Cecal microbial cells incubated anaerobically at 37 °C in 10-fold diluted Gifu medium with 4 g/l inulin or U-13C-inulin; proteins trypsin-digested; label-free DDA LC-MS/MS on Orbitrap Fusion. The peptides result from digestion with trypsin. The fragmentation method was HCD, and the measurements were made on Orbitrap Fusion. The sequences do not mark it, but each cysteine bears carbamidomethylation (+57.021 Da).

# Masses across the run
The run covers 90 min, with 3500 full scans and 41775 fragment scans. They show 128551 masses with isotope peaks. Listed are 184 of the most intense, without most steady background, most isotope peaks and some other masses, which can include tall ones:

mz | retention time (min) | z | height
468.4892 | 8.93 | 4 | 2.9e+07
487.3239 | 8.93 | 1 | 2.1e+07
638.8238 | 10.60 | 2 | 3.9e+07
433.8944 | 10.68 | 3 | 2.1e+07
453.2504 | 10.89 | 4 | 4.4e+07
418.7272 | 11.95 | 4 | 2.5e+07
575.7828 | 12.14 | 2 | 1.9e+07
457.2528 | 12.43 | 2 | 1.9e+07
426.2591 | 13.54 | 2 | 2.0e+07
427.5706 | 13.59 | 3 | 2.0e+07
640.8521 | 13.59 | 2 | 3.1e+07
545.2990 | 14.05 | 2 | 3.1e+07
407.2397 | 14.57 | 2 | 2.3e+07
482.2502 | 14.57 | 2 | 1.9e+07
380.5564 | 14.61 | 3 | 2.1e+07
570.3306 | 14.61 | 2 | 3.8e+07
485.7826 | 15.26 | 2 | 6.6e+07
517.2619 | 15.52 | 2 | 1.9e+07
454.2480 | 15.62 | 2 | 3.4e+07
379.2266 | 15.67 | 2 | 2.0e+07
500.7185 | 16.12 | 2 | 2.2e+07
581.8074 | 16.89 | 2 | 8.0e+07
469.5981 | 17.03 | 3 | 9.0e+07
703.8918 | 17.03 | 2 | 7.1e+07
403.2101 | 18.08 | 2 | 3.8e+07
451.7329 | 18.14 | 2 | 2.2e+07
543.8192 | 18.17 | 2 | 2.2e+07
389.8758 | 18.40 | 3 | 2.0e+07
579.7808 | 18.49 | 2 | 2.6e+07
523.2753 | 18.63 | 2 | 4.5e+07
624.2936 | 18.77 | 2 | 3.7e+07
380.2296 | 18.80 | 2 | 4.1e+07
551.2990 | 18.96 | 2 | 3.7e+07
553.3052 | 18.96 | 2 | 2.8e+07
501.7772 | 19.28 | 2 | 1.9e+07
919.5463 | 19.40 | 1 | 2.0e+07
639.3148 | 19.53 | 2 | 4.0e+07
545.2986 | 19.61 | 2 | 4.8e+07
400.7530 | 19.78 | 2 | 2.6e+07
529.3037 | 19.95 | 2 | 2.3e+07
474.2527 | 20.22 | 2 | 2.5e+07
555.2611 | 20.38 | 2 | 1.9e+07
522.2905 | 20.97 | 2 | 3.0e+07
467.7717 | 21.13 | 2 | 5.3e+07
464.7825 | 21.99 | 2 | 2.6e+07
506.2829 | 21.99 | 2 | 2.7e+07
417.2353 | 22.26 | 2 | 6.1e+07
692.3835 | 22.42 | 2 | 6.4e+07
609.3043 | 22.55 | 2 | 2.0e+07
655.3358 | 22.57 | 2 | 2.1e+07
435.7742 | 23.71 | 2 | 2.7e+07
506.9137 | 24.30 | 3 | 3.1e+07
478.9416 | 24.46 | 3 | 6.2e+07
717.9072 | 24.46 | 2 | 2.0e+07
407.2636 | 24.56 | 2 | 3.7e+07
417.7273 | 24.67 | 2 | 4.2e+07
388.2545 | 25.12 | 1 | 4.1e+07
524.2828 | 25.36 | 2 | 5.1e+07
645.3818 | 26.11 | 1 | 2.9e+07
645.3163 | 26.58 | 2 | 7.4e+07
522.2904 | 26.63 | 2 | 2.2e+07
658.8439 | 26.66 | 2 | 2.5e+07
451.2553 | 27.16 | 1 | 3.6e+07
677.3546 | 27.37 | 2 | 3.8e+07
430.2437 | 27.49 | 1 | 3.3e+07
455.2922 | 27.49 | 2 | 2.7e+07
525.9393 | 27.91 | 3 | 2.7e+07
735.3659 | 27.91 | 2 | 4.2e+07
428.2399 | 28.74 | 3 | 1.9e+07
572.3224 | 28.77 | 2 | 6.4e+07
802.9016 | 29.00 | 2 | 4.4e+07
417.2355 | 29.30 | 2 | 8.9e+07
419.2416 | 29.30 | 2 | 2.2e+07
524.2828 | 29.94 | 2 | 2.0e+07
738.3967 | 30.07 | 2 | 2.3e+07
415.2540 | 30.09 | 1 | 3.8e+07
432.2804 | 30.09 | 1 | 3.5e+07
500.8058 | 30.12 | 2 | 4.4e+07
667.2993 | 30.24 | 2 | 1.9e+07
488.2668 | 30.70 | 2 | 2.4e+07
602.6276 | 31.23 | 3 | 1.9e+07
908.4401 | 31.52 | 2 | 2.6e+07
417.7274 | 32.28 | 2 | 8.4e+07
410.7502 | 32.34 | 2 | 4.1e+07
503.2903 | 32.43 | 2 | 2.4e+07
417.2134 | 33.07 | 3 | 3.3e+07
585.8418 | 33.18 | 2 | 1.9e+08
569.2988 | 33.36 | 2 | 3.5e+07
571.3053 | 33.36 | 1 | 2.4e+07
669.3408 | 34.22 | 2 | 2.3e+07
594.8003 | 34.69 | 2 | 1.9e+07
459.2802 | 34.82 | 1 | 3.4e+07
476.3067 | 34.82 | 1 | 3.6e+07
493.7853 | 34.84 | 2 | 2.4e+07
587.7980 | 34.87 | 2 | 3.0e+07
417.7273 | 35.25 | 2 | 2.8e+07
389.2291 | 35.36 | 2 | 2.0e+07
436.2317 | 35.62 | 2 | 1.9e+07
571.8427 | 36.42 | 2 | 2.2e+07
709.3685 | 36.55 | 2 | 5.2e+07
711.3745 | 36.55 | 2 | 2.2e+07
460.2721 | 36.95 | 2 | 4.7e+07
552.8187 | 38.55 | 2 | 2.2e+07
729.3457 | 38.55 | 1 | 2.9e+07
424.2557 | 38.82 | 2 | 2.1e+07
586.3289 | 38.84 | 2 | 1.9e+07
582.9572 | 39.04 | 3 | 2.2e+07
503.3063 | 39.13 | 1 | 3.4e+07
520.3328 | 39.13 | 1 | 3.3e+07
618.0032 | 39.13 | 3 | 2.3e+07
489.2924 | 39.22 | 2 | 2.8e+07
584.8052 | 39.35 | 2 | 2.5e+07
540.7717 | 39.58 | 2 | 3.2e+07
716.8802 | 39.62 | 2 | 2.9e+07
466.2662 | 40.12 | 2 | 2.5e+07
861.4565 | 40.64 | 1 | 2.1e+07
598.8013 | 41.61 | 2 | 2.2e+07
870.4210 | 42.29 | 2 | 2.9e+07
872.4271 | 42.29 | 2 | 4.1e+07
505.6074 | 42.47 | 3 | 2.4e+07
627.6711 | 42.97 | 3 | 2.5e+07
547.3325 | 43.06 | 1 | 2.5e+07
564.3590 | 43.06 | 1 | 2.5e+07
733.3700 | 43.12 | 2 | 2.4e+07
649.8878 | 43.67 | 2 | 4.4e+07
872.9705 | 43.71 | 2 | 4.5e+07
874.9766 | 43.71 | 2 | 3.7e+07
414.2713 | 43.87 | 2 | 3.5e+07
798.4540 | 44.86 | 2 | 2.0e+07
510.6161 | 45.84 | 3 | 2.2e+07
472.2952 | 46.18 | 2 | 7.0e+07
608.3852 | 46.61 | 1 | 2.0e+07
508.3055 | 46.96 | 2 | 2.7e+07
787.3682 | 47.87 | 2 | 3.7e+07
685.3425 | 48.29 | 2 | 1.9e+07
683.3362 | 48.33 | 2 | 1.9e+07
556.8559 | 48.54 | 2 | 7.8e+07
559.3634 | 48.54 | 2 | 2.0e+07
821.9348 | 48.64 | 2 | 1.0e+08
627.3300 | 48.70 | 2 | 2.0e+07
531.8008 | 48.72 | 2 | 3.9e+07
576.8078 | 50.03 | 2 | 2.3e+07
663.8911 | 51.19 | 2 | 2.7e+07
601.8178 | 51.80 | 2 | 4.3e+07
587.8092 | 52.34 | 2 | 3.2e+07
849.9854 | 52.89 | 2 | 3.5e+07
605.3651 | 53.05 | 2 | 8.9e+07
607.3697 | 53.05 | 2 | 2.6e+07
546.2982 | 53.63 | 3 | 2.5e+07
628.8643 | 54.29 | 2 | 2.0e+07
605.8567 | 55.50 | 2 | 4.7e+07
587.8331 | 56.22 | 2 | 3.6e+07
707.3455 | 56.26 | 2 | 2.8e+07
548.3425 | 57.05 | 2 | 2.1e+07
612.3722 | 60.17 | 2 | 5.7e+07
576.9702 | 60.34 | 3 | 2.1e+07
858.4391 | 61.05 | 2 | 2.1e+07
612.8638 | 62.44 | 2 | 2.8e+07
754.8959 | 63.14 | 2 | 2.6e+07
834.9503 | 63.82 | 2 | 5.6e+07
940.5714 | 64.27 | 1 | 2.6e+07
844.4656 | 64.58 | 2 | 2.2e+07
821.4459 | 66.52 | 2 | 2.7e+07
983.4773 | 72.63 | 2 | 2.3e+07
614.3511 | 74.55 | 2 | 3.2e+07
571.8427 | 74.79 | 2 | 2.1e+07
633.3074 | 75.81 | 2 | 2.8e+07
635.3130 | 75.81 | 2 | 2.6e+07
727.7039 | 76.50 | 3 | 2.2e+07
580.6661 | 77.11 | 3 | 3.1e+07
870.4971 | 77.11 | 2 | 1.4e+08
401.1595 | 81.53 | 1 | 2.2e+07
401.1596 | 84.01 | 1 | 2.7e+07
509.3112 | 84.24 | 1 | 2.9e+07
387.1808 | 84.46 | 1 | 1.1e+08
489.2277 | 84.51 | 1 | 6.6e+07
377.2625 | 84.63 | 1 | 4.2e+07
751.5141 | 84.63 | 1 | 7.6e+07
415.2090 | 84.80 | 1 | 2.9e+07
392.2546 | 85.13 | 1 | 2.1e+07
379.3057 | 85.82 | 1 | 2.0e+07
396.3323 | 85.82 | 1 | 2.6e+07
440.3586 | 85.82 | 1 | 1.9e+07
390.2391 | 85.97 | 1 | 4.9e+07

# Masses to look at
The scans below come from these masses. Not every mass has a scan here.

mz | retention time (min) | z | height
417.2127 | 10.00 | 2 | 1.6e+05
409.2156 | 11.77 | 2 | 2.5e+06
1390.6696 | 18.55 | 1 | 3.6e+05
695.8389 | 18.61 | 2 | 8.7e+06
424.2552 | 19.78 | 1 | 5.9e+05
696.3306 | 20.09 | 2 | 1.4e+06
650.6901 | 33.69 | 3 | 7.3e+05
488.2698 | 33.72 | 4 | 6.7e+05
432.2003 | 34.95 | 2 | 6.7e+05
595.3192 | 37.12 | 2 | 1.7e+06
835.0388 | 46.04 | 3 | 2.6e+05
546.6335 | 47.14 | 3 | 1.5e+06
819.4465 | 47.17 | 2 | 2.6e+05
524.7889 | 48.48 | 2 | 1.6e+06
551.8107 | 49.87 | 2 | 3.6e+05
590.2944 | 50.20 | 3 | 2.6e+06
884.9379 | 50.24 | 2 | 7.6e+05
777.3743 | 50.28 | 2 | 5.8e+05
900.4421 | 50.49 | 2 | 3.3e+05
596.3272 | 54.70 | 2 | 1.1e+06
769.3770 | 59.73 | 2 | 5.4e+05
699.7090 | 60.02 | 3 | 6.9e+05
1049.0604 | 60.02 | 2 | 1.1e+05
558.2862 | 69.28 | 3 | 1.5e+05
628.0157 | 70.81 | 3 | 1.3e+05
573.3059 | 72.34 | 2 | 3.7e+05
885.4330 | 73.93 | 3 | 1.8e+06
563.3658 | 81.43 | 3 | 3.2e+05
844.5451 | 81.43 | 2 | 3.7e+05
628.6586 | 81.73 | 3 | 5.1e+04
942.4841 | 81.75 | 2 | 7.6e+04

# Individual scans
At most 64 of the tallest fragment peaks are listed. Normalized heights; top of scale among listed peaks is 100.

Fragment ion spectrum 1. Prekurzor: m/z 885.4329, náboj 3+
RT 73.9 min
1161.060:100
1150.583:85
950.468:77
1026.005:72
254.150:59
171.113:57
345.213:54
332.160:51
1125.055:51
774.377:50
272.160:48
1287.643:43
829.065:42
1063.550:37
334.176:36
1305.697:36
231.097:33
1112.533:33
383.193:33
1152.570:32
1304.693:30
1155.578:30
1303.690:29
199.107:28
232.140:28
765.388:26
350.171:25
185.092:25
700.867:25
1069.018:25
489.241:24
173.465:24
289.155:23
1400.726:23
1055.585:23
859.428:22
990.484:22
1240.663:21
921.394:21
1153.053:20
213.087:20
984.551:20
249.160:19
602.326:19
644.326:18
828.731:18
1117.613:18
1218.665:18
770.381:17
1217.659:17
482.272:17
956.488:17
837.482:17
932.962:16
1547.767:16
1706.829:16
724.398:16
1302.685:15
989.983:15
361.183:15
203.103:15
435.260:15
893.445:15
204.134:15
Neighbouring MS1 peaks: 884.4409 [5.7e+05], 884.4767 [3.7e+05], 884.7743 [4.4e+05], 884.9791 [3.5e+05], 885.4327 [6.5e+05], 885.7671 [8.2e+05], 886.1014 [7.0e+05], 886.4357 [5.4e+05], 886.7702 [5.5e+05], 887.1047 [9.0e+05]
Marked peaks: [(171.11, "b2"), (185.09, "PS internal"), (203.10, "TT internal"), (232.14, "y2"), (332.16, "FTT-H2O internal"), (334.18, "b3"), (350.17, "FTT internal"), (361.18, "y3"), (489.24, "y4"), (602.33, "y5"), (644.33, "y11++"), (700.87, "y12++"), (765.39, "y6"), (774.38, "y21+++"), (828.73, "y22+++"), (829.07, "y22+++ M+1"), (859.43, "y15++"), (893.45, "y7"), (932.96, "y16++"), (950.47, "y8"), (989.98, "y17++"), (990.48, "y17++ M+1"), (1063.55, "y9"), (1069.02, "y19++"), (1112.53, "y20++"), (1150.58, "y10"), (1161.06, "y21++"), (1287.64, "y11"), (1400.73, "y12")]
Plausible peptides: {"GIYPSSANFTTDLHSLGQYIQEGR": 0.99}

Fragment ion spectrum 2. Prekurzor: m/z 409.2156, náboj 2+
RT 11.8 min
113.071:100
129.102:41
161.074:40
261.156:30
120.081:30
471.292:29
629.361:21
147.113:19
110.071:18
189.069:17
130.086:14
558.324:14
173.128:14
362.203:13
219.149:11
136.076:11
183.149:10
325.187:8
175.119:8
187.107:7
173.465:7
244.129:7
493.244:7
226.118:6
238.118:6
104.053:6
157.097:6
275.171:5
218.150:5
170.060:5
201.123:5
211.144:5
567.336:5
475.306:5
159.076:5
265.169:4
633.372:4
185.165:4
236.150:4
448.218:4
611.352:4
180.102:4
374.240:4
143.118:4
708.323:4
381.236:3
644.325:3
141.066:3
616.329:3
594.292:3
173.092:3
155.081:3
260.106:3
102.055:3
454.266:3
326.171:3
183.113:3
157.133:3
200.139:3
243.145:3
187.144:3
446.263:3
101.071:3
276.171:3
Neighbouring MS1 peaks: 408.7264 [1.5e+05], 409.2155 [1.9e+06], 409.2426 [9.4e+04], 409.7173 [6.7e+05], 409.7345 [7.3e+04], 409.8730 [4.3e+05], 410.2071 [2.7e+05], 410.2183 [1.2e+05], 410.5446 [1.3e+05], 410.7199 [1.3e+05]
Marked peaks: [(104.05, "M immonium"), (129.10, "y1-H2O"), (130.09, "y1-NH3"), (147.11, "y1"), (161.07, "a2"), (189.07, "b2"), (236.15, "y4++"), (243.15, "y2-H2O"), (244.13, "y2-NH3"), (260.11, "b3"), (261.16, "y2"), (325.19, "PIN internal"), (374.24, "y3"), (454.27, "y4-NH3"), (471.29, "y4"), (558.32, "y5"), (611.35, "y6-H2O"), (629.36, "y6")]
Plausible peptides: {"GMASPINK": 0.99}

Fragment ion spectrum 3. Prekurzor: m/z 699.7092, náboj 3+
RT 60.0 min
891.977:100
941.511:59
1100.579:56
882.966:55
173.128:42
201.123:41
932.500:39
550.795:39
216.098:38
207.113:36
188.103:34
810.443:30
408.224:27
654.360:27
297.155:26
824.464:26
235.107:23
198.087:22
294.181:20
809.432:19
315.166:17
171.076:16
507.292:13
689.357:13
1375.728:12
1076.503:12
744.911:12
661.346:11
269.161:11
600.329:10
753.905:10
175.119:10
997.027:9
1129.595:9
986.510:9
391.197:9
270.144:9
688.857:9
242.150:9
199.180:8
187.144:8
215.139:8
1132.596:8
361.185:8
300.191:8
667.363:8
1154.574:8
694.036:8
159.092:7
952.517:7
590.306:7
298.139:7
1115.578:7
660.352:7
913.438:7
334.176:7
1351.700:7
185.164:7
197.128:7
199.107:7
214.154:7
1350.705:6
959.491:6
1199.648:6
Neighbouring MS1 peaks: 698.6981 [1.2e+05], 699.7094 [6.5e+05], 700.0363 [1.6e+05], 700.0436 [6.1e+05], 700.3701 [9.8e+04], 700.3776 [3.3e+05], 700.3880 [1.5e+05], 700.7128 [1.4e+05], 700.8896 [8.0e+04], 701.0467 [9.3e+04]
Marked peaks: [(188.10, "a2"), (198.09, "b2-H2O"), (216.10, "b2"), (294.18, "y2"), (297.16, "b3-H2O"), (298.14, "b3-NH3"), (315.17, "b3"), (361.19, "FVN internal"), (391.20, "y3-NH3"), (408.22, "y3"), (507.29, "y4"), (654.36, "y5"), (694.04, "parent-NH3+++"), (753.91, "y13++"), (810.44, "y14++"), (824.46, "y7"), (882.97, "y15-H2O++"), (891.98, "y15++"), (932.50, "y16-H2O++"), (941.51, "y16++"), (952.52, "y8"), (1350.71, "y12"), (1351.70, "y12 M+1")]
Plausible peptides: {"NTVYLRPETAQGIFVNFK": 0.99}
Another precursor seems to contribute: SIVPTELGEIVDK (2+), giving b2 201.12, b3 300.19, y6 660.35, y10 1100.58, y11 1199.65

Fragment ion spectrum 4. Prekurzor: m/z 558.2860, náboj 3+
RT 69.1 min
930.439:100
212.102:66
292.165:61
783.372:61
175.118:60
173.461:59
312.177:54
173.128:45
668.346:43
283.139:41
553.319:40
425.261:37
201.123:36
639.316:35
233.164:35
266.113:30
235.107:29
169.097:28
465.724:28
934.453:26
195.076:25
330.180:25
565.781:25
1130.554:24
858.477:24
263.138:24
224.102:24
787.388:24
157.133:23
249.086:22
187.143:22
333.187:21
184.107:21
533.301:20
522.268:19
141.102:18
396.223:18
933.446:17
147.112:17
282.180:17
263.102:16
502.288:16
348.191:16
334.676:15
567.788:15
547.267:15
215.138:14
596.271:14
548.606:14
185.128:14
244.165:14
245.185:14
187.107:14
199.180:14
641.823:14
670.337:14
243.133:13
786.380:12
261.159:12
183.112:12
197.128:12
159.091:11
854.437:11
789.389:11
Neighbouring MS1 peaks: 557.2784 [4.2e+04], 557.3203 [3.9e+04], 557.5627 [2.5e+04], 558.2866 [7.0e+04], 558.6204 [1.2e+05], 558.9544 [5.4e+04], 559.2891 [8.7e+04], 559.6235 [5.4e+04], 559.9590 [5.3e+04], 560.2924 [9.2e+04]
Marked peaks: [(141.10, "PA-CO internal"), (157.13, "AI-CO internal"), (169.10, "PA internal"), (173.13, "SI-CO internal"), (175.12, "y1"), (183.11, "SI-H2O internal"), (184.11, "a2"), (185.13, "AI internal"), (195.08, "b2-NH3"), (201.12, "SI internal"), (212.10, "b2"), (233.16, "IF-CO internal"), (235.11, "FS internal"), (261.16, "IF internal"), (263.10, "FD internal"), (266.11, "b3-NH3"), (282.18, "PAI internal"), (283.14, "b3"), (312.18, "y2"), (330.18, "IFS-H2O internal"), (334.68, "y5++"), (348.19, "IFS internal"), (396.22, "b4"), (425.26, "y3"), (465.72, "y7++"), (522.27, "y8++"), (553.32, "y4"), (565.78, "y9++"), (639.32, "y10++"), (668.35, "y5"), (783.37, "y6"), (930.44, "y7"), (1130.55, "y9")]
Plausible peptides: {"NPAIFSIFDDQLHR": 0.99}

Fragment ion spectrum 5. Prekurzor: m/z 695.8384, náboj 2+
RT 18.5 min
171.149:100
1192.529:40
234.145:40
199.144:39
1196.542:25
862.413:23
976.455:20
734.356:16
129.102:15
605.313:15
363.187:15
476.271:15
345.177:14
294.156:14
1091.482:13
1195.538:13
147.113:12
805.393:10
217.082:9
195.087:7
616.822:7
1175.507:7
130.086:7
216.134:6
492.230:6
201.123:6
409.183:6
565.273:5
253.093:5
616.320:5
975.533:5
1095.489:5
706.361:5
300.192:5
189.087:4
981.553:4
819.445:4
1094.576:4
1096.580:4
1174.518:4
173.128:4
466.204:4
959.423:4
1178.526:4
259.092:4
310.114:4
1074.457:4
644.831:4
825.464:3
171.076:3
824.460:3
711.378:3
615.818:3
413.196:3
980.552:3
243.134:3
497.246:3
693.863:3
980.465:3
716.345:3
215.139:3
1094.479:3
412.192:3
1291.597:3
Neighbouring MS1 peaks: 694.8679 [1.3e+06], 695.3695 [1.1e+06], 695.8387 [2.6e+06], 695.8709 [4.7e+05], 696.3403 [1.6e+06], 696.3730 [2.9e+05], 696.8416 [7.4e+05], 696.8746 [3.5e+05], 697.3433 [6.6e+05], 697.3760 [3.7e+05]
Marked peaks: [(129.10, "y1-H2O"), (130.09, "y1-NH3"), (147.11, "y1"), (171.15, "a2"), (173.13, "VT-CO internal"), (189.09, "TD-CO internal"), (199.14, "b2"), (201.12, "VT internal"), (215.14, "EL-CO internal"), (216.13, "y2-H2O"), (217.08, "TD internal"), (234.15, "y2"), (243.13, "EL internal"), (259.09, "EE internal"), (300.19, "b3"), (345.18, "y3-H2O"), (363.19, "y3"), (476.27, "y4"), (605.31, "y5"), (716.35, "y6-H2O"), (734.36, "y6"), (805.39, "y7"), (862.41, "y8"), (959.42, "y9-NH3"), (976.46, "y9"), (1074.46, "y10-NH3"), (1091.48, "y10"), (1174.52, "y11-H2O"), (1175.51, "y11-NH3"), (1192.53, "y11"), (1291.60, "y12")]
Plausible peptides: {"VVTDNGAEELESK": 0.99}

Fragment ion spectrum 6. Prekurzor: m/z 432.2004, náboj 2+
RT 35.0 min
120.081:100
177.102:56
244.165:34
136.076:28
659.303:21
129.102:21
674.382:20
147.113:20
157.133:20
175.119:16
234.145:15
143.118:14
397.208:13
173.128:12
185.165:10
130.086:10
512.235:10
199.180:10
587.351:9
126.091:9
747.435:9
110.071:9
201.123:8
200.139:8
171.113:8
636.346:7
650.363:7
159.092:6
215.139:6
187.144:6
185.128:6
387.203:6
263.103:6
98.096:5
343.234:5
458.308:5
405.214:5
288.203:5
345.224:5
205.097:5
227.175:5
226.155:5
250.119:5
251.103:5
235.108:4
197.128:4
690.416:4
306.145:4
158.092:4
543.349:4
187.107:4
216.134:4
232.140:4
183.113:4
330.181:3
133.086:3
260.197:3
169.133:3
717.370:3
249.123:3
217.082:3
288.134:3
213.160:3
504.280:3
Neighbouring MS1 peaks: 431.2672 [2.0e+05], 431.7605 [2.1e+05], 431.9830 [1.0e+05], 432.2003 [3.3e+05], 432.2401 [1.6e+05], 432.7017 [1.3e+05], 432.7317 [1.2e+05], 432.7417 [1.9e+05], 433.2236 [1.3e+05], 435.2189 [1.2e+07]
Marked peaks: [(120.08, "F immonium"), (129.10, "y1-H2O"), (130.09, "y1-NH3"), (136.08, "Y immonium"), (147.11, "y1"), (177.10, "a2"), (205.10, "b2"), (216.13, "y2-H2O"), (234.15, "y2"), (235.11, "FD-CO internal"), (251.10, "YS internal"), (263.10, "FD internal"), (397.21, "y3"), (512.24, "y4"), (659.30, "y5")]
Plausible peptides: {"GFFDYSK": 0.85}

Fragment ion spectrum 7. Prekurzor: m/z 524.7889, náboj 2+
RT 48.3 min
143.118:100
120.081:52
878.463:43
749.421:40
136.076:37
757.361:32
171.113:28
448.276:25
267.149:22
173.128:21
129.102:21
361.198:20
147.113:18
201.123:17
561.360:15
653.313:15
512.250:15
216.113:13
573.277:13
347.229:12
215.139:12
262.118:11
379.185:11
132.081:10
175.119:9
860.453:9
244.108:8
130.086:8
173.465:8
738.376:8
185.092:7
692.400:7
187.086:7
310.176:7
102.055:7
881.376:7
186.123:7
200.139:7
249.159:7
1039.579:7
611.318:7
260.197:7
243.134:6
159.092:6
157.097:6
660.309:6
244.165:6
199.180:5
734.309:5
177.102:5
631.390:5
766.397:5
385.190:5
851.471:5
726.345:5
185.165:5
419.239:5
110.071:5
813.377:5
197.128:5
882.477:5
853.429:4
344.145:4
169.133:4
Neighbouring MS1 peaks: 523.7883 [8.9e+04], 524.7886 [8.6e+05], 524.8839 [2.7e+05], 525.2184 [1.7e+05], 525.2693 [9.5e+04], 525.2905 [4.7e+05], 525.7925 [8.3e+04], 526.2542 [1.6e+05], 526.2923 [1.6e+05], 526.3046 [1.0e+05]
Marked peaks: [(102.06, "E immonium"), (129.10, "y1-H2O"), (130.09, "y1-NH3"), (143.12, "a2"), (147.11, "y1"), (171.11, "b2"), (260.20, "y2"), (347.23, "y3"), (448.28, "y4"), (561.36, "y5"), (692.40, "y6"), (749.42, "y7"), (860.45, "y8-H2O"), (878.46, "y8")]
Plausible peptides: {"GLEGMITSIK": 0.99}

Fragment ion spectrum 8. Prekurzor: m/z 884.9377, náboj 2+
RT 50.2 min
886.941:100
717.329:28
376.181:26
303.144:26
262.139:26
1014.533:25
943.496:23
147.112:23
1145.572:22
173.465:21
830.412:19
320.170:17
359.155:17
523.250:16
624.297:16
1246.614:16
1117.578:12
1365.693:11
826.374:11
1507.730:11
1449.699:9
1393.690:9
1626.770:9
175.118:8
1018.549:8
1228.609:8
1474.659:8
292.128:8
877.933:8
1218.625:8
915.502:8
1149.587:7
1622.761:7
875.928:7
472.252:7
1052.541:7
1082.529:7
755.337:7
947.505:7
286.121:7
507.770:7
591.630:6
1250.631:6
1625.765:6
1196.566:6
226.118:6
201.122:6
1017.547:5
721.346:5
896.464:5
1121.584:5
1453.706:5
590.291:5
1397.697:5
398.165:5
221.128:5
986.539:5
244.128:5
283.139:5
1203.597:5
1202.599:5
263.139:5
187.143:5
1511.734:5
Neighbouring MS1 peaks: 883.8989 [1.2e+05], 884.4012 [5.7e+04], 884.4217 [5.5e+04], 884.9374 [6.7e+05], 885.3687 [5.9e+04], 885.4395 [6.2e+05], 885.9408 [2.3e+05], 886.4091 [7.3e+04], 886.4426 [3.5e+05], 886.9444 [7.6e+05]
Marked peaks: [(147.11, "y1"), (244.13, "y2-H2O"), (262.14, "y2"), (283.14, "PNA internal"), (303.14, "b2-NH3"), (320.17, "b2"), (359.16, "y3-NH3"), (376.18, "y3"), (398.17, "PNAD internal"), (472.25, "b8++"), (507.77, "b9++"), (523.25, "y4"), (624.30, "y5"), (717.33, "b6"), (755.34, "y6"), (826.37, "y7"), (830.41, "b7"), (875.93, "parent-H2O++"), (915.50, "a8"), (943.50, "b8"), (986.54, "a9"), (1014.53, "b9"), (1052.54, "y9"), (1117.58, "a10"), (1145.57, "b10"), (1218.63, "a11"), (1228.61, "b11-H2O"), (1246.61, "b11"), (1365.69, "a12"), (1393.69, "b12"), (1449.70, "y13"), (1507.73, "b13"), (1622.76, "b14")]
Plausible peptides: {"YRPNADIIAMTFNDK": 0.99}

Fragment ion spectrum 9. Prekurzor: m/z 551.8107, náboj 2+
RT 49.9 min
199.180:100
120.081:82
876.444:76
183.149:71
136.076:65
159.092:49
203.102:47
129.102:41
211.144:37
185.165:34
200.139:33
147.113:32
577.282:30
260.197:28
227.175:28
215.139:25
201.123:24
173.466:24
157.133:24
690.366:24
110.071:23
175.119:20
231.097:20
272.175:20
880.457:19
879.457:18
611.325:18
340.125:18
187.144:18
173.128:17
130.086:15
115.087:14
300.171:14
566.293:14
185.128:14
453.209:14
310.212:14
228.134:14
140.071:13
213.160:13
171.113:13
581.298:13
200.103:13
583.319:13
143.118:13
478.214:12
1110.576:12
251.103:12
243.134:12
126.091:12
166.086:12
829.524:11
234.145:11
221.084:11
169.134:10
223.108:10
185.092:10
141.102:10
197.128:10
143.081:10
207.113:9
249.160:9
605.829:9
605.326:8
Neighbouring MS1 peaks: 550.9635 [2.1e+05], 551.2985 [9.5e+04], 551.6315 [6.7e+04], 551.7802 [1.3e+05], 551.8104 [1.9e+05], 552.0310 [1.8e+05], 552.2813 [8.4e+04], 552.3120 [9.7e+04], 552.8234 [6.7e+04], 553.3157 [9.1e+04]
Marked peaks: [(129.10, "y1-H2O"), (130.09, "y1-NH3"), (147.11, "y1"), (159.09, "W immonium"), (199.18, "a2"), (227.18, "b2"), (231.10, "y4-NH3++"), (234.15, "y2"), (478.21, "y4"), (577.28, "y5"), (690.37, "y6"), (876.44, "y7")]
Plausible peptides: {"IIWIVDESK": 0.99}
Another precursor seems to contribute: SDHILIGGGM(ox)AYTFLAAQGHK (4+), giving b3 340.13, b4 453.21, b5 566.29, y6 611.33

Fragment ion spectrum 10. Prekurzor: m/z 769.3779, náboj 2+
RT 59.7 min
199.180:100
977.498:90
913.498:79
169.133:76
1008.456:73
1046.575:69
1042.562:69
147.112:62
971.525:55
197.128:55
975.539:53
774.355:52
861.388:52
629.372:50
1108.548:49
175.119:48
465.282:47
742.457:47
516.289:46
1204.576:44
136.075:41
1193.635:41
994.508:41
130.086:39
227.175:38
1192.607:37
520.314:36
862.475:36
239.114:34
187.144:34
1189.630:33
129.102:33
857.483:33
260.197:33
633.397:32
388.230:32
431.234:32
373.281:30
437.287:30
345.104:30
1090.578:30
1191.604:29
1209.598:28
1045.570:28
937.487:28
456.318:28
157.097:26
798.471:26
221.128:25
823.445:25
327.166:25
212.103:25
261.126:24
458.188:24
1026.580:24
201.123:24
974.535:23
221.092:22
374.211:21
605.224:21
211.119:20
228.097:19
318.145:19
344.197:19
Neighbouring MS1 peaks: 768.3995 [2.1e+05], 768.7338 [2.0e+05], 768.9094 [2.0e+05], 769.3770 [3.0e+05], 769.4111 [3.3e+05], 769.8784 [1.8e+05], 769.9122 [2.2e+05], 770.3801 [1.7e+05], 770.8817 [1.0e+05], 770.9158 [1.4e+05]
Marked peaks: [(136.08, "Y immonium"), (175.12, "y1"), (221.09, "b2"), (774.36, "y7"), (861.39, "y8"), (1008.46, "y9"), (1204.58, "y11")]
Plausible peptides: {"YGLPVFSPMDAQGR": 0.90}

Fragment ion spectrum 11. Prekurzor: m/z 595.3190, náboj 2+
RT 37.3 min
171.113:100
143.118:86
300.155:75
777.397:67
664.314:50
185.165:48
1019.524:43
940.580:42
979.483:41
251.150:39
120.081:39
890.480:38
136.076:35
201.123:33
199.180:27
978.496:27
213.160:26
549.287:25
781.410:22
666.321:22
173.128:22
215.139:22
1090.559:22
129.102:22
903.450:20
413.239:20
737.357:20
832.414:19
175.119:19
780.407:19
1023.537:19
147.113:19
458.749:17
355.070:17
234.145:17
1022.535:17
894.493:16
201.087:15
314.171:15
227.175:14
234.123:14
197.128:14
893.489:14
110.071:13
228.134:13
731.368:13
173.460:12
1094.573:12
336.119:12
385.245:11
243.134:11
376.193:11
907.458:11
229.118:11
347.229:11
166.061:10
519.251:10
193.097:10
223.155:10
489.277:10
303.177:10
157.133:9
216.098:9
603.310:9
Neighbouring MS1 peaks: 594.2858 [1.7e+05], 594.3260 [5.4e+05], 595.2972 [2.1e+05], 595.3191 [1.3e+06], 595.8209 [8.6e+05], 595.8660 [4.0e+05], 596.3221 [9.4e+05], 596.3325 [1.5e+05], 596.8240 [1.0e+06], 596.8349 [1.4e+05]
Marked peaks: [(129.10, "y1-H2O"), (143.12, "a2"), (147.11, "y1"), (171.11, "b2"), (234.15, "y2"), (300.16, "b3"), (314.17, "AEL internal"), (347.23, "y3"), (385.25, "a4"), (413.24, "b4"), (549.29, "y5"), (664.31, "y6"), (777.40, "y7"), (890.48, "y8"), (1019.52, "y9"), (1090.56, "y10")]
Plausible peptides: {"VAELLDSDLSK": 0.99}

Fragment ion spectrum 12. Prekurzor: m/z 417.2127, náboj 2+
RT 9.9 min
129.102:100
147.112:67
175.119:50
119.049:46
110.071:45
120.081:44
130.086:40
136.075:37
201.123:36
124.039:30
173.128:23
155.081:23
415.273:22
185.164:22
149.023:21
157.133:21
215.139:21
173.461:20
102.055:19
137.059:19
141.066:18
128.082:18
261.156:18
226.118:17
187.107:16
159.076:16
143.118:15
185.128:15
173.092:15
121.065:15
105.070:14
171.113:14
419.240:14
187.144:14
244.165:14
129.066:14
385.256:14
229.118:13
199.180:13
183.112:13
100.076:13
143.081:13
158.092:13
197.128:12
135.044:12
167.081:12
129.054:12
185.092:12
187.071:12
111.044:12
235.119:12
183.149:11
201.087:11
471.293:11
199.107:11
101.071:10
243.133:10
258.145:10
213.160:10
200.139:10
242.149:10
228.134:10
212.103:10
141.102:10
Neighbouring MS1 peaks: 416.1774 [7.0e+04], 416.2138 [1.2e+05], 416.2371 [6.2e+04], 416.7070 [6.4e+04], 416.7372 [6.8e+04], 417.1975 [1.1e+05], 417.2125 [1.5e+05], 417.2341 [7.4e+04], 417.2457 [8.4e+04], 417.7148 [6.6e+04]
Compared with scan 2, this peptide measures about 15.99 Da heavier. Shared peaks include scan 2's y1, y2 and y4.
Marked peaks: [(129.10, "y1-H2O"), (130.09, "y1-NH3"), (141.07, "b2-CH4SO"), (147.11, "y1"), (212.10, "b3-CH4SO"), (261.16, "y2"), (471.29, "y4")]
Plausible peptides: {"GM(ox)ASPINK": 0.90}

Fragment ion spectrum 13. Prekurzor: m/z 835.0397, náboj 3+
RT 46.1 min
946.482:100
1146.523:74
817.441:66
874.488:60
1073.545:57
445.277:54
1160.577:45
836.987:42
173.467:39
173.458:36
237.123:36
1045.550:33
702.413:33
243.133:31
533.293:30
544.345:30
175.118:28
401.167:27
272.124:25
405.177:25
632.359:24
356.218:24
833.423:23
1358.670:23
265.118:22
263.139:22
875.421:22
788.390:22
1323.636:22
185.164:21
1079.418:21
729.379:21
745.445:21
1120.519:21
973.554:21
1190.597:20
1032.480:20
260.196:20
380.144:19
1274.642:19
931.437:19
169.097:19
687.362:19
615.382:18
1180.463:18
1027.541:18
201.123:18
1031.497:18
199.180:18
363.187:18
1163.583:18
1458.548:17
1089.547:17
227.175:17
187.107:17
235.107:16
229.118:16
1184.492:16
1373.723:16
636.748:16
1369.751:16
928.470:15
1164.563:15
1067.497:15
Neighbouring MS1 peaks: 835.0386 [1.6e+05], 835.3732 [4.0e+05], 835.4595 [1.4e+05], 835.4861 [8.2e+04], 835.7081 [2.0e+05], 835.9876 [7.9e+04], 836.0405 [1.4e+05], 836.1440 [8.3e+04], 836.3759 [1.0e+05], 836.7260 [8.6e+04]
Marked peaks: [(260.20, "y2"), (380.14, "TYD internal"), (445.28, "y4"), (544.35, "y5"), (615.38, "y6"), (702.41, "y7"), (817.44, "y8"), (928.47, "y9-H2O"), (946.48, "y9"), (1027.54, "y10-H2O"), (1045.55, "y10"), (1079.42, "b9"), (1160.58, "y11"), (1180.46, "b10"), (1323.64, "y12"), (1458.55, "b12")]
Plausible peptides: {"GEPDHWNNETYDVEDSAVGQIK": 0.99}

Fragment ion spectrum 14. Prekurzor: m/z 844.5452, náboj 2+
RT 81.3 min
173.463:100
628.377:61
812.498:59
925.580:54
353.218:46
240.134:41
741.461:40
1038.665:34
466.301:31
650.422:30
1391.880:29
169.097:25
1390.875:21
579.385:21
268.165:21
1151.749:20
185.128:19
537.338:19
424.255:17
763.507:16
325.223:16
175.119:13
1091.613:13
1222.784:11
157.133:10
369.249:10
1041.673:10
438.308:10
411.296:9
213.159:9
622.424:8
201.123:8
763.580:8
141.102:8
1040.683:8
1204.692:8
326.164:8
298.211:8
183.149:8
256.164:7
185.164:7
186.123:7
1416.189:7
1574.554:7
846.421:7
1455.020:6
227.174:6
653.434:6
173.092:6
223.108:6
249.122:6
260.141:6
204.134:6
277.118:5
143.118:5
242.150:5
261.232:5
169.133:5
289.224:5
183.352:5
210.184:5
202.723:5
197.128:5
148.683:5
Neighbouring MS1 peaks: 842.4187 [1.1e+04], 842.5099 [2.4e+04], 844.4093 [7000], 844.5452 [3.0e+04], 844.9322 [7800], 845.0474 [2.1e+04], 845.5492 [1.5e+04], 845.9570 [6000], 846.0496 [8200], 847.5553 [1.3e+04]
Marked peaks: [(141.10, "PA-CO internal"), (157.13, "a2"), (169.10, "PA internal"), (175.12, "y1"), (185.13, "b2"), (227.17, "LL internal"), (240.13, "PAA internal"), (256.16, "AAL internal"), (298.21, "b3"), (353.22, "AIPA internal"), (369.25, "AALL internal"), (411.30, "ALLL internal"), (438.31, "a5"), (466.30, "b5"), (537.34, "b6"), (579.39, "PAALLL internal"), (622.42, "a7"), (628.38, "y6"), (650.42, "b7"), (741.46, "y7"), (763.51, "b8"), (812.50, "y8"), (925.58, "y9"), (1038.67, "y10"), (1151.75, "y11"), (1222.78, "y12"), (1390.88, "y14"), (1391.88, "y14 M+1")]
Plausible peptides: {"IAIPAALLLAIPASVVR": 0.99}

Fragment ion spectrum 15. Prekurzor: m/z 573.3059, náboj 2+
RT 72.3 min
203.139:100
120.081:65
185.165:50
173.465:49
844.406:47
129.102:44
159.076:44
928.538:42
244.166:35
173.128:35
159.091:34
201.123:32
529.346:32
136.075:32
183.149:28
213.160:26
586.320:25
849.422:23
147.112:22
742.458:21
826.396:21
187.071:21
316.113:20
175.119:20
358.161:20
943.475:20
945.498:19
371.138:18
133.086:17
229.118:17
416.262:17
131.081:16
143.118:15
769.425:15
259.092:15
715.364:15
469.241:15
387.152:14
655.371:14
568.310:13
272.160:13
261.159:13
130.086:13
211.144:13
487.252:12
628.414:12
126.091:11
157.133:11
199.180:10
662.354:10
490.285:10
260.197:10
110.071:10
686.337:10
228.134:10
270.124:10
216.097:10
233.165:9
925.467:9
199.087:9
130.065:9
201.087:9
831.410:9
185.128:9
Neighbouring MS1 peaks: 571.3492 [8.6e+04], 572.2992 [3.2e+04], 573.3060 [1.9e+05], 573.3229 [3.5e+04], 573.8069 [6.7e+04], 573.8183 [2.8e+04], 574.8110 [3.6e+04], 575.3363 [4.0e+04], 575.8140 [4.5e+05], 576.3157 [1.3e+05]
Marked peaks: [(131.08, "a2"), (159.08, "b2"), (185.13, "y2-H2O"), (203.14, "y2"), (244.17, "a3"), (272.16, "b3"), (358.16, "VEE internal"), (469.24, "b5-H2O"), (487.25, "b5"), (568.31, "b6-H2O"), (586.32, "b6"), (715.36, "b7"), (826.40, "b8-H2O"), (844.41, "b8"), (925.47, "b9-H2O"), (943.48, "b9")]
Plausible peptides: {"SALSQVEEVLA": 0.99}

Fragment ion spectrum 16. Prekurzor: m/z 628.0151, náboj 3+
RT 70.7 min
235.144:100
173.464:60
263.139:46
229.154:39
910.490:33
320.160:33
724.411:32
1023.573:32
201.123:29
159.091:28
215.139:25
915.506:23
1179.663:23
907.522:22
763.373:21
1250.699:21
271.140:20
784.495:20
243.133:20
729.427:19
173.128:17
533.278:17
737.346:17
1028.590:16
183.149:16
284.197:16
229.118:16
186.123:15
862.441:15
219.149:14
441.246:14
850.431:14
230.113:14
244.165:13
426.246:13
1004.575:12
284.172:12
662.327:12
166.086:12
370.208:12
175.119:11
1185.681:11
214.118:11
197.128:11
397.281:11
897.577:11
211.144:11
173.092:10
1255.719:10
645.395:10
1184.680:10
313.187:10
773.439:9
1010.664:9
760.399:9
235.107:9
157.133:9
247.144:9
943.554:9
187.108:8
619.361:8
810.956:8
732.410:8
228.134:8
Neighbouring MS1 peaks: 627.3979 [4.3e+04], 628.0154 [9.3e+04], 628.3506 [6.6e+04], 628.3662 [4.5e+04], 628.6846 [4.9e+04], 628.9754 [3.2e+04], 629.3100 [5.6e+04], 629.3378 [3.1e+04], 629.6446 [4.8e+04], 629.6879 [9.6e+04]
Marked peaks: [(159.09, "W immonium"), (228.13, "VAG internal"), (235.14, "a2"), (263.14, "b2"), (271.14, "GVN internal"), (284.17, "y2"), (313.19, "VNV internal"), (320.16, "b3"), (370.21, "GVNV internal"), (426.25, "y4"), (724.41, "y7"), (732.41, "y14++"), (760.40, "b8"), (910.49, "y8"), (1023.57, "y9"), (1179.66, "y11"), (1250.70, "y12")]
Plausible peptides: {"VYGVNVAGVLWGIQAAHK": 0.99}

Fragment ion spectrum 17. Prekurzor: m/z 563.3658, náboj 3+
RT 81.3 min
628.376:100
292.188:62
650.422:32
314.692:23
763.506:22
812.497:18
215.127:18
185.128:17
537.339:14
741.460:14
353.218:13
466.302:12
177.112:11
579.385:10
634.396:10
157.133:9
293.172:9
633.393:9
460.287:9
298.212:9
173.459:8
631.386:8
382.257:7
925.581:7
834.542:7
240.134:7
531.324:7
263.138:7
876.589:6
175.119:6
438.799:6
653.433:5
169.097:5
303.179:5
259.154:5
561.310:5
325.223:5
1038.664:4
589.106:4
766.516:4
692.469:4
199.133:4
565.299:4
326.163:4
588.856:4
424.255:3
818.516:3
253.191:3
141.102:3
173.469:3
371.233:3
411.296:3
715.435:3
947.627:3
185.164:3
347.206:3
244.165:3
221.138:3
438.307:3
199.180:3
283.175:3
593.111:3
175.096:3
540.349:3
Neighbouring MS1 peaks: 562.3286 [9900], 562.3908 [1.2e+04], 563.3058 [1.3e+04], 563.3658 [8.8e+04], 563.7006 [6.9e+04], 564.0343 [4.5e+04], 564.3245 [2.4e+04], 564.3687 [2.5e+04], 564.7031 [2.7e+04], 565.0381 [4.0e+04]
The same neutral mass as scan 14, in a different charge state and at about the same time. Recurring here: that scan's b7, b8, y1, y6, y7, y8, y9 and y10.
Marked peaks: [(141.10, "PA-CO internal"), (157.13, "a2"), (169.10, "PA internal"), (175.12, "y1"), (185.13, "b2"), (240.13, "PAA internal"), (298.21, "b3"), (314.69, "y6++"), (353.22, "AIPA internal"), (371.23, "y7++"), (411.30, "ALLL internal"), (438.31, "a5"), (460.29, "y4"), (466.30, "b5"), (531.32, "y5"), (537.34, "b6"), (579.39, "PAALLL internal"), (628.38, "y6"), (650.42, "b7"), (741.46, "y7"), (763.51, "b8"), (812.50, "y8"), (876.59, "b9"), (925.58, "y9"), (947.63, "b10"), (1038.66, "y10")]
Plausible peptides: {"IAIPAALLLAIPASVVR": 0.99}

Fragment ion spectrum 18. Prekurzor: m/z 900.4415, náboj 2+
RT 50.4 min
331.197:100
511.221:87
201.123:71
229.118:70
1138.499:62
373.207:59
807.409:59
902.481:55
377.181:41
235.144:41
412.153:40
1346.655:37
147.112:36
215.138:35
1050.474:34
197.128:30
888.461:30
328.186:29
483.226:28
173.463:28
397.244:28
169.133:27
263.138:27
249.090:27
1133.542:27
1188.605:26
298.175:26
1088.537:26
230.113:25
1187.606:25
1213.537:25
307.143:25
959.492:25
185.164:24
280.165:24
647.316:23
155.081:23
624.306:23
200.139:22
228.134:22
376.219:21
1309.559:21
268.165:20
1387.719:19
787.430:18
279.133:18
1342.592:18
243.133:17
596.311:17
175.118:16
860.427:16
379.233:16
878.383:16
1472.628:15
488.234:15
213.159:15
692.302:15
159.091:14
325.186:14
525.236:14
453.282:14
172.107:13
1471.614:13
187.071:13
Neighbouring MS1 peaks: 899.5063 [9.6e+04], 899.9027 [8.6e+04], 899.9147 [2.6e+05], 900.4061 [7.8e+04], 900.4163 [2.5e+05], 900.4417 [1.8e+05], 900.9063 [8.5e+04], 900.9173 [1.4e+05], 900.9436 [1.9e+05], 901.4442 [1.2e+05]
Marked peaks: [(147.11, "y1"), (187.07, "b2"), (331.20, "y3"), (647.32, "y6"), (807.41, "y16++"), (860.43, "y8"), (1133.54, "y10"), (1346.66, "y13")]
Plausible peptides: {"GEPGLGGVCLNVGCVPSK": 0.90}

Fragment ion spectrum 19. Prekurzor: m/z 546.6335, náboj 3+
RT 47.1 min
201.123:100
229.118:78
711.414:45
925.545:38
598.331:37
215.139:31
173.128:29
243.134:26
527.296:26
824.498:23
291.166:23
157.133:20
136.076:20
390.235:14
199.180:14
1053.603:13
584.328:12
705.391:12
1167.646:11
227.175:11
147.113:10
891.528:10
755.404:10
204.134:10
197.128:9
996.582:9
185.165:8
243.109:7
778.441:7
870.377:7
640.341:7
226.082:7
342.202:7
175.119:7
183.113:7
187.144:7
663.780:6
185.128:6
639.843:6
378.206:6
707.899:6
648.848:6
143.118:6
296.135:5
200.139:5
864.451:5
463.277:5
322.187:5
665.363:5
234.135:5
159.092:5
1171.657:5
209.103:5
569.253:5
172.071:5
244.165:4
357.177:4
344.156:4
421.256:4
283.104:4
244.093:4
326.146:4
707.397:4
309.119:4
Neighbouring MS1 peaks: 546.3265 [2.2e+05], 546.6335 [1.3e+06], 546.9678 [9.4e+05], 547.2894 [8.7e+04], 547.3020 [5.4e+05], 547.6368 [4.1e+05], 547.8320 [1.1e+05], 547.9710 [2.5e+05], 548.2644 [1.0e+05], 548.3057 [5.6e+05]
Marked peaks: [(147.11, "y1"), (157.13, "LA-CO internal"), (172.07, "NG internal"), (185.13, "LA internal"), (187.14, "TI-CO internal"), (197.13, "TI-H2O internal"), (199.18, "IL-CO internal"), (201.12, "a2"), (204.13, "y2"), (209.10, "AH internal"), (215.14, "TI internal"), (226.08, "EN-H2O internal"), (227.18, "IL internal"), (229.12, "b2"), (243.11, "NGA internal"), (243.13, "EL internal"), (244.09, "EN internal"), (291.17, "y3"), (322.19, "LAH internal"), (342.20, "b3"), (344.16, "NGAT internal"), (357.18, "LEN internal"), (390.24, "y4"), (421.26, "LAHV internal"), (463.28, "y9++"), (527.30, "y5"), (584.33, "y12++"), (598.33, "y6"), (639.84, "y13-H2O++"), (640.34, "y13-NH3++"), (648.85, "y13++"), (665.36, "b13-H2O++"), (705.39, "y14++"), (711.41, "y7"), (824.50, "y8"), (925.55, "y9"), (996.58, "y10"), (1053.60, "y11"), (1167.65, "y12")]
Plausible peptides: {"VELENGATILAHVSGK": 0.99}

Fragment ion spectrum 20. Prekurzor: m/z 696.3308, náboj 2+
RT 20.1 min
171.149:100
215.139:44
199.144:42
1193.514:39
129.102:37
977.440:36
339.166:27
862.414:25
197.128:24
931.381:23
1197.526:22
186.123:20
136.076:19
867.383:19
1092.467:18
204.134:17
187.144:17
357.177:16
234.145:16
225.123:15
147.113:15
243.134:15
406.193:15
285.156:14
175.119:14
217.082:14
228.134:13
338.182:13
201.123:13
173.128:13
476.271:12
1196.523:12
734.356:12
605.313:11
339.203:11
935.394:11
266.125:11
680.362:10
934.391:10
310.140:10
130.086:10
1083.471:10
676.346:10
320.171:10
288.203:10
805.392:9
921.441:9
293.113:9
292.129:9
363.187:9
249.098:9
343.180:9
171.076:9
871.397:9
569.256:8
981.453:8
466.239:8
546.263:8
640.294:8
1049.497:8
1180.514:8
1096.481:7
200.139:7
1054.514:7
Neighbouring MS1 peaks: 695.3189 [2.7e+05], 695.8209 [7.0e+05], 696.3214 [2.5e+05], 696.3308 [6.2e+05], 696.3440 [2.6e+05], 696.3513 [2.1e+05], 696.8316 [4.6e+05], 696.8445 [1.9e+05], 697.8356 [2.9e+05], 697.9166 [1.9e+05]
Against scan 5, this peptide measures about 0.98 Da heavier. The peaks in common include that scan's y1, y2, y3, y4, y5, y6, y7 and y8. Shifted by that mass: scan 5's y9 to 977.44, y10 to 1092.47, y11 to 1193.51.
Marked peaks: [(129.10, "y1-H2O"), (130.09, "y1-NH3"), (147.11, "y1"), (171.15, "a2"), (199.14, "b2"), (234.15, "y2"), (363.19, "y3"), (476.27, "y4"), (569.26, "b6-H2O"), (605.31, "y5"), (640.29, "b7-H2O"), (734.36, "y6"), (805.39, "y7"), (862.41, "y8"), (977.44, "y9"), (1092.47, "y10"), (1193.51, "y11")]
Plausible peptides: {"VVTDN(deam)GAEELESK": 0.99}

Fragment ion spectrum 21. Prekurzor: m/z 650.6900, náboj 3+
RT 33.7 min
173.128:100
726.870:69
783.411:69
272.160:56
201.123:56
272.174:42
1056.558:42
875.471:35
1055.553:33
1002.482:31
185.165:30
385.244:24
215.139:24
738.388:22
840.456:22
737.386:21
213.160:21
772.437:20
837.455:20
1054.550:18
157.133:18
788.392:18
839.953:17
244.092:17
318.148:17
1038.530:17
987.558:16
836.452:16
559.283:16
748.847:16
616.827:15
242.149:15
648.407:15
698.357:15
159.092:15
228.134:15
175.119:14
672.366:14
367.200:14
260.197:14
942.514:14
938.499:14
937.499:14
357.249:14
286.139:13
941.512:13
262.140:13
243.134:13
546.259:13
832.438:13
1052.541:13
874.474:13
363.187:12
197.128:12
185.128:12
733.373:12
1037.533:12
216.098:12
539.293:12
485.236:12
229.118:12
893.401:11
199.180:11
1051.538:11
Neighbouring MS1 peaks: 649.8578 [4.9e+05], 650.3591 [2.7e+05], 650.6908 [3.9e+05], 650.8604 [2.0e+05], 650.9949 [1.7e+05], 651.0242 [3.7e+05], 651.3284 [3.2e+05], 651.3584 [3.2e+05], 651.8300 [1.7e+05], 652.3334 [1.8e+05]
Marked peaks: [(173.13, "a2"), (201.12, "b2"), (260.20, "y2"), (272.16, "b3"), (357.25, "a4"), (385.24, "b4"), (616.83, "y12++"), (698.36, "y13++"), (726.87, "y14++"), (783.41, "y15++"), (839.95, "y16++"), (840.46, "y16++ M+1"), (875.47, "y17++")]
Plausible peptides: {"TVAIIGYGSQGHAHALNLK": 0.90}

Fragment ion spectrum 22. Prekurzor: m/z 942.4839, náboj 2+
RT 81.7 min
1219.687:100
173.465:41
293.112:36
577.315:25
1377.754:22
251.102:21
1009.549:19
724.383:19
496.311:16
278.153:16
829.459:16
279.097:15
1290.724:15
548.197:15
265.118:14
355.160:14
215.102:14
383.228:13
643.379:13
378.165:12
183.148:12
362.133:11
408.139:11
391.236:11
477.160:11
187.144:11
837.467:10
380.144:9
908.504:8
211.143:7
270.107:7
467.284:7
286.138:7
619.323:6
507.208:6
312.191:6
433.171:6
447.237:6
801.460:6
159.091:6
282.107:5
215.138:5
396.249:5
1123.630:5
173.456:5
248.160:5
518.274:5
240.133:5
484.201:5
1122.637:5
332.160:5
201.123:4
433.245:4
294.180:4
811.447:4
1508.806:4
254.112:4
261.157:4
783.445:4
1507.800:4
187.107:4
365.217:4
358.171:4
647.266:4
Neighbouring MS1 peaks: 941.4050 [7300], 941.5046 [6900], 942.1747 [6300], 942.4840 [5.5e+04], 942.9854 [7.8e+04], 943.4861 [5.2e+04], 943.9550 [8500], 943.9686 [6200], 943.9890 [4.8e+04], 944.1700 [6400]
Marked peaks: [(159.09, "W immonium"), (183.15, "PI-CO internal"), (187.11, "a2"), (187.14, "IT-CO internal"), (211.14, "PI internal"), (215.10, "b2"), (215.14, "IT internal"), (251.10, "DY-CO internal"), (261.16, "LF internal"), (265.12, "YE-CO internal"), (278.15, "y2"), (279.10, "DY internal"), (293.11, "YE internal"), (294.18, "PIT-H2O internal"), (312.19, "PIT internal"), (362.13, "YES-H2O internal"), (378.17, "b3"), (380.14, "YES internal"), (383.23, "APIT internal"), (391.24, "y3"), (408.14, "DYE internal"), (433.25, "TALF internal"), (447.24, "LFW internal"), (496.31, "PITAL internal"), (507.21, "b4"), (518.27, "ALFW internal"), (577.32, "y4"), (643.38, "PITALF internal"), (647.27, "b6-H2O"), (724.38, "y5"), (837.47, "y6"), (908.50, "y7"), (1009.55, "y8"), (1122.64, "y9"), (1219.69, "y10"), (1290.72, "y11"), (1377.75, "y12")]
Plausible peptides: {"VDYESAPITALFWIMK": 0.99}

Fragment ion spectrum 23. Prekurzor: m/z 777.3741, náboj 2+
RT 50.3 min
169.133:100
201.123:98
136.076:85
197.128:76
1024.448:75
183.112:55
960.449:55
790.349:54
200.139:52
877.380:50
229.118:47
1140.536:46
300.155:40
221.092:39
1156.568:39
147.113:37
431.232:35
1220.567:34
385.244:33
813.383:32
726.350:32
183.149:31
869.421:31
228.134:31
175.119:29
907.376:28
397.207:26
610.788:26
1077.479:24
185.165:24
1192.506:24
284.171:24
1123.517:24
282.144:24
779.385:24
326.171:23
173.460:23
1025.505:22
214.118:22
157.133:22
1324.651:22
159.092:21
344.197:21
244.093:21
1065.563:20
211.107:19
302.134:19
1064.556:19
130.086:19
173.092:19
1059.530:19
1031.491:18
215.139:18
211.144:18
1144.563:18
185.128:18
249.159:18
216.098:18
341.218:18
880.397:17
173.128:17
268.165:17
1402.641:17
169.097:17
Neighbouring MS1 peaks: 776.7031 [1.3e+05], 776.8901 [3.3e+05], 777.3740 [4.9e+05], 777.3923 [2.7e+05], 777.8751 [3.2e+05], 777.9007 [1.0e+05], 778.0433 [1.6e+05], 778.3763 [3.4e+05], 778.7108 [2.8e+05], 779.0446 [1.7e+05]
Against scan 10, this peptide measures about 15.99 Da heavier. The peaks in common include that scan's b2 and y1. Moved by the same mass: scan 10's y7 to 790.35, y8 to 877.38, y9 to 1024.45, y11 to 1220.57.
Marked peaks: [(136.08, "Y immonium"), (175.12, "y1"), (221.09, "b2"), (268.17, "GLP internal"), (344.20, "PVF internal"), (431.23, "b4"), (610.79, "y11++"), (726.35, "y7-CH4SO"), (790.35, "y7"), (813.38, "y8-CH4SO"), (877.38, "y8"), (960.45, "y9-CH4SO"), (1024.45, "y9"), (1123.52, "b10"), (1156.57, "y11-CH4SO"), (1220.57, "y11")]
Plausible peptides: {"YGLPVFSPM(ox)DAQGR": 0.99}

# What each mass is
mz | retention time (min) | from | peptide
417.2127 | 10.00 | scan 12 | GM(ox)ASPINK
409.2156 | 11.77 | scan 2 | GMASPINK
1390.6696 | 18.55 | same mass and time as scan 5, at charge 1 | VVTDNGAEELESK
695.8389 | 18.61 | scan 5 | VVTDNGAEELESK
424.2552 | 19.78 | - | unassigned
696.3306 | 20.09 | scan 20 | VVTDN(deam)GAEELESK
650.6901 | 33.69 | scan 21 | TVAIIGYGSQGHAHALNLK
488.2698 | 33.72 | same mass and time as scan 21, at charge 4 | TVAIIGYGSQGHAHALNLK
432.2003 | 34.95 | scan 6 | GFFDYSK
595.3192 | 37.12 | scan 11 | VAELLDSDLSK
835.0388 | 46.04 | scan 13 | GEPDHWNNETYDVEDSAVGQIK
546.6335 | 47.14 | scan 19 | VELENGATILAHVSGK
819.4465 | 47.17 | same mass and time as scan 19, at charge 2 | VELENGATILAHVSGK
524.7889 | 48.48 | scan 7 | GLEGMITSIK
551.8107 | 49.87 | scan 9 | IIWIVDESK
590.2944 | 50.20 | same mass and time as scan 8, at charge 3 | YRPNADIIAMTFNDK
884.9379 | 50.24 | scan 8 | YRPNADIIAMTFNDK
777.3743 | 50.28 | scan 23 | YGLPVFSPM(ox)DAQGR
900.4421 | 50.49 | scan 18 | GEPGLGGVCLNVGCVPSK
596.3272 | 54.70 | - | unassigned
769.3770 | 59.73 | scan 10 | YGLPVFSPMDAQGR
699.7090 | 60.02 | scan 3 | NTVYLRPETAQGIFVNFK
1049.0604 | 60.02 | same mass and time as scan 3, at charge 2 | NTVYLRPETAQGIFVNFK
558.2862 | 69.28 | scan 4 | NPAIFSIFDDQLHR
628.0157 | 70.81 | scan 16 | VYGVNVAGVLWGIQAAHK
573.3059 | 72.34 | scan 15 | SALSQVEEVLA
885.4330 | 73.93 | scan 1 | GIYPSSANFTTDLHSLGQYIQEGR
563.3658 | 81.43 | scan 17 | IAIPAALLLAIPASVVR
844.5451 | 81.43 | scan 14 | IAIPAALLLAIPASVVR
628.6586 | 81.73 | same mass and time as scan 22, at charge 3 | VDYESAPITALFWIMK
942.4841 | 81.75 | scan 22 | VDYESAPITALFWIMK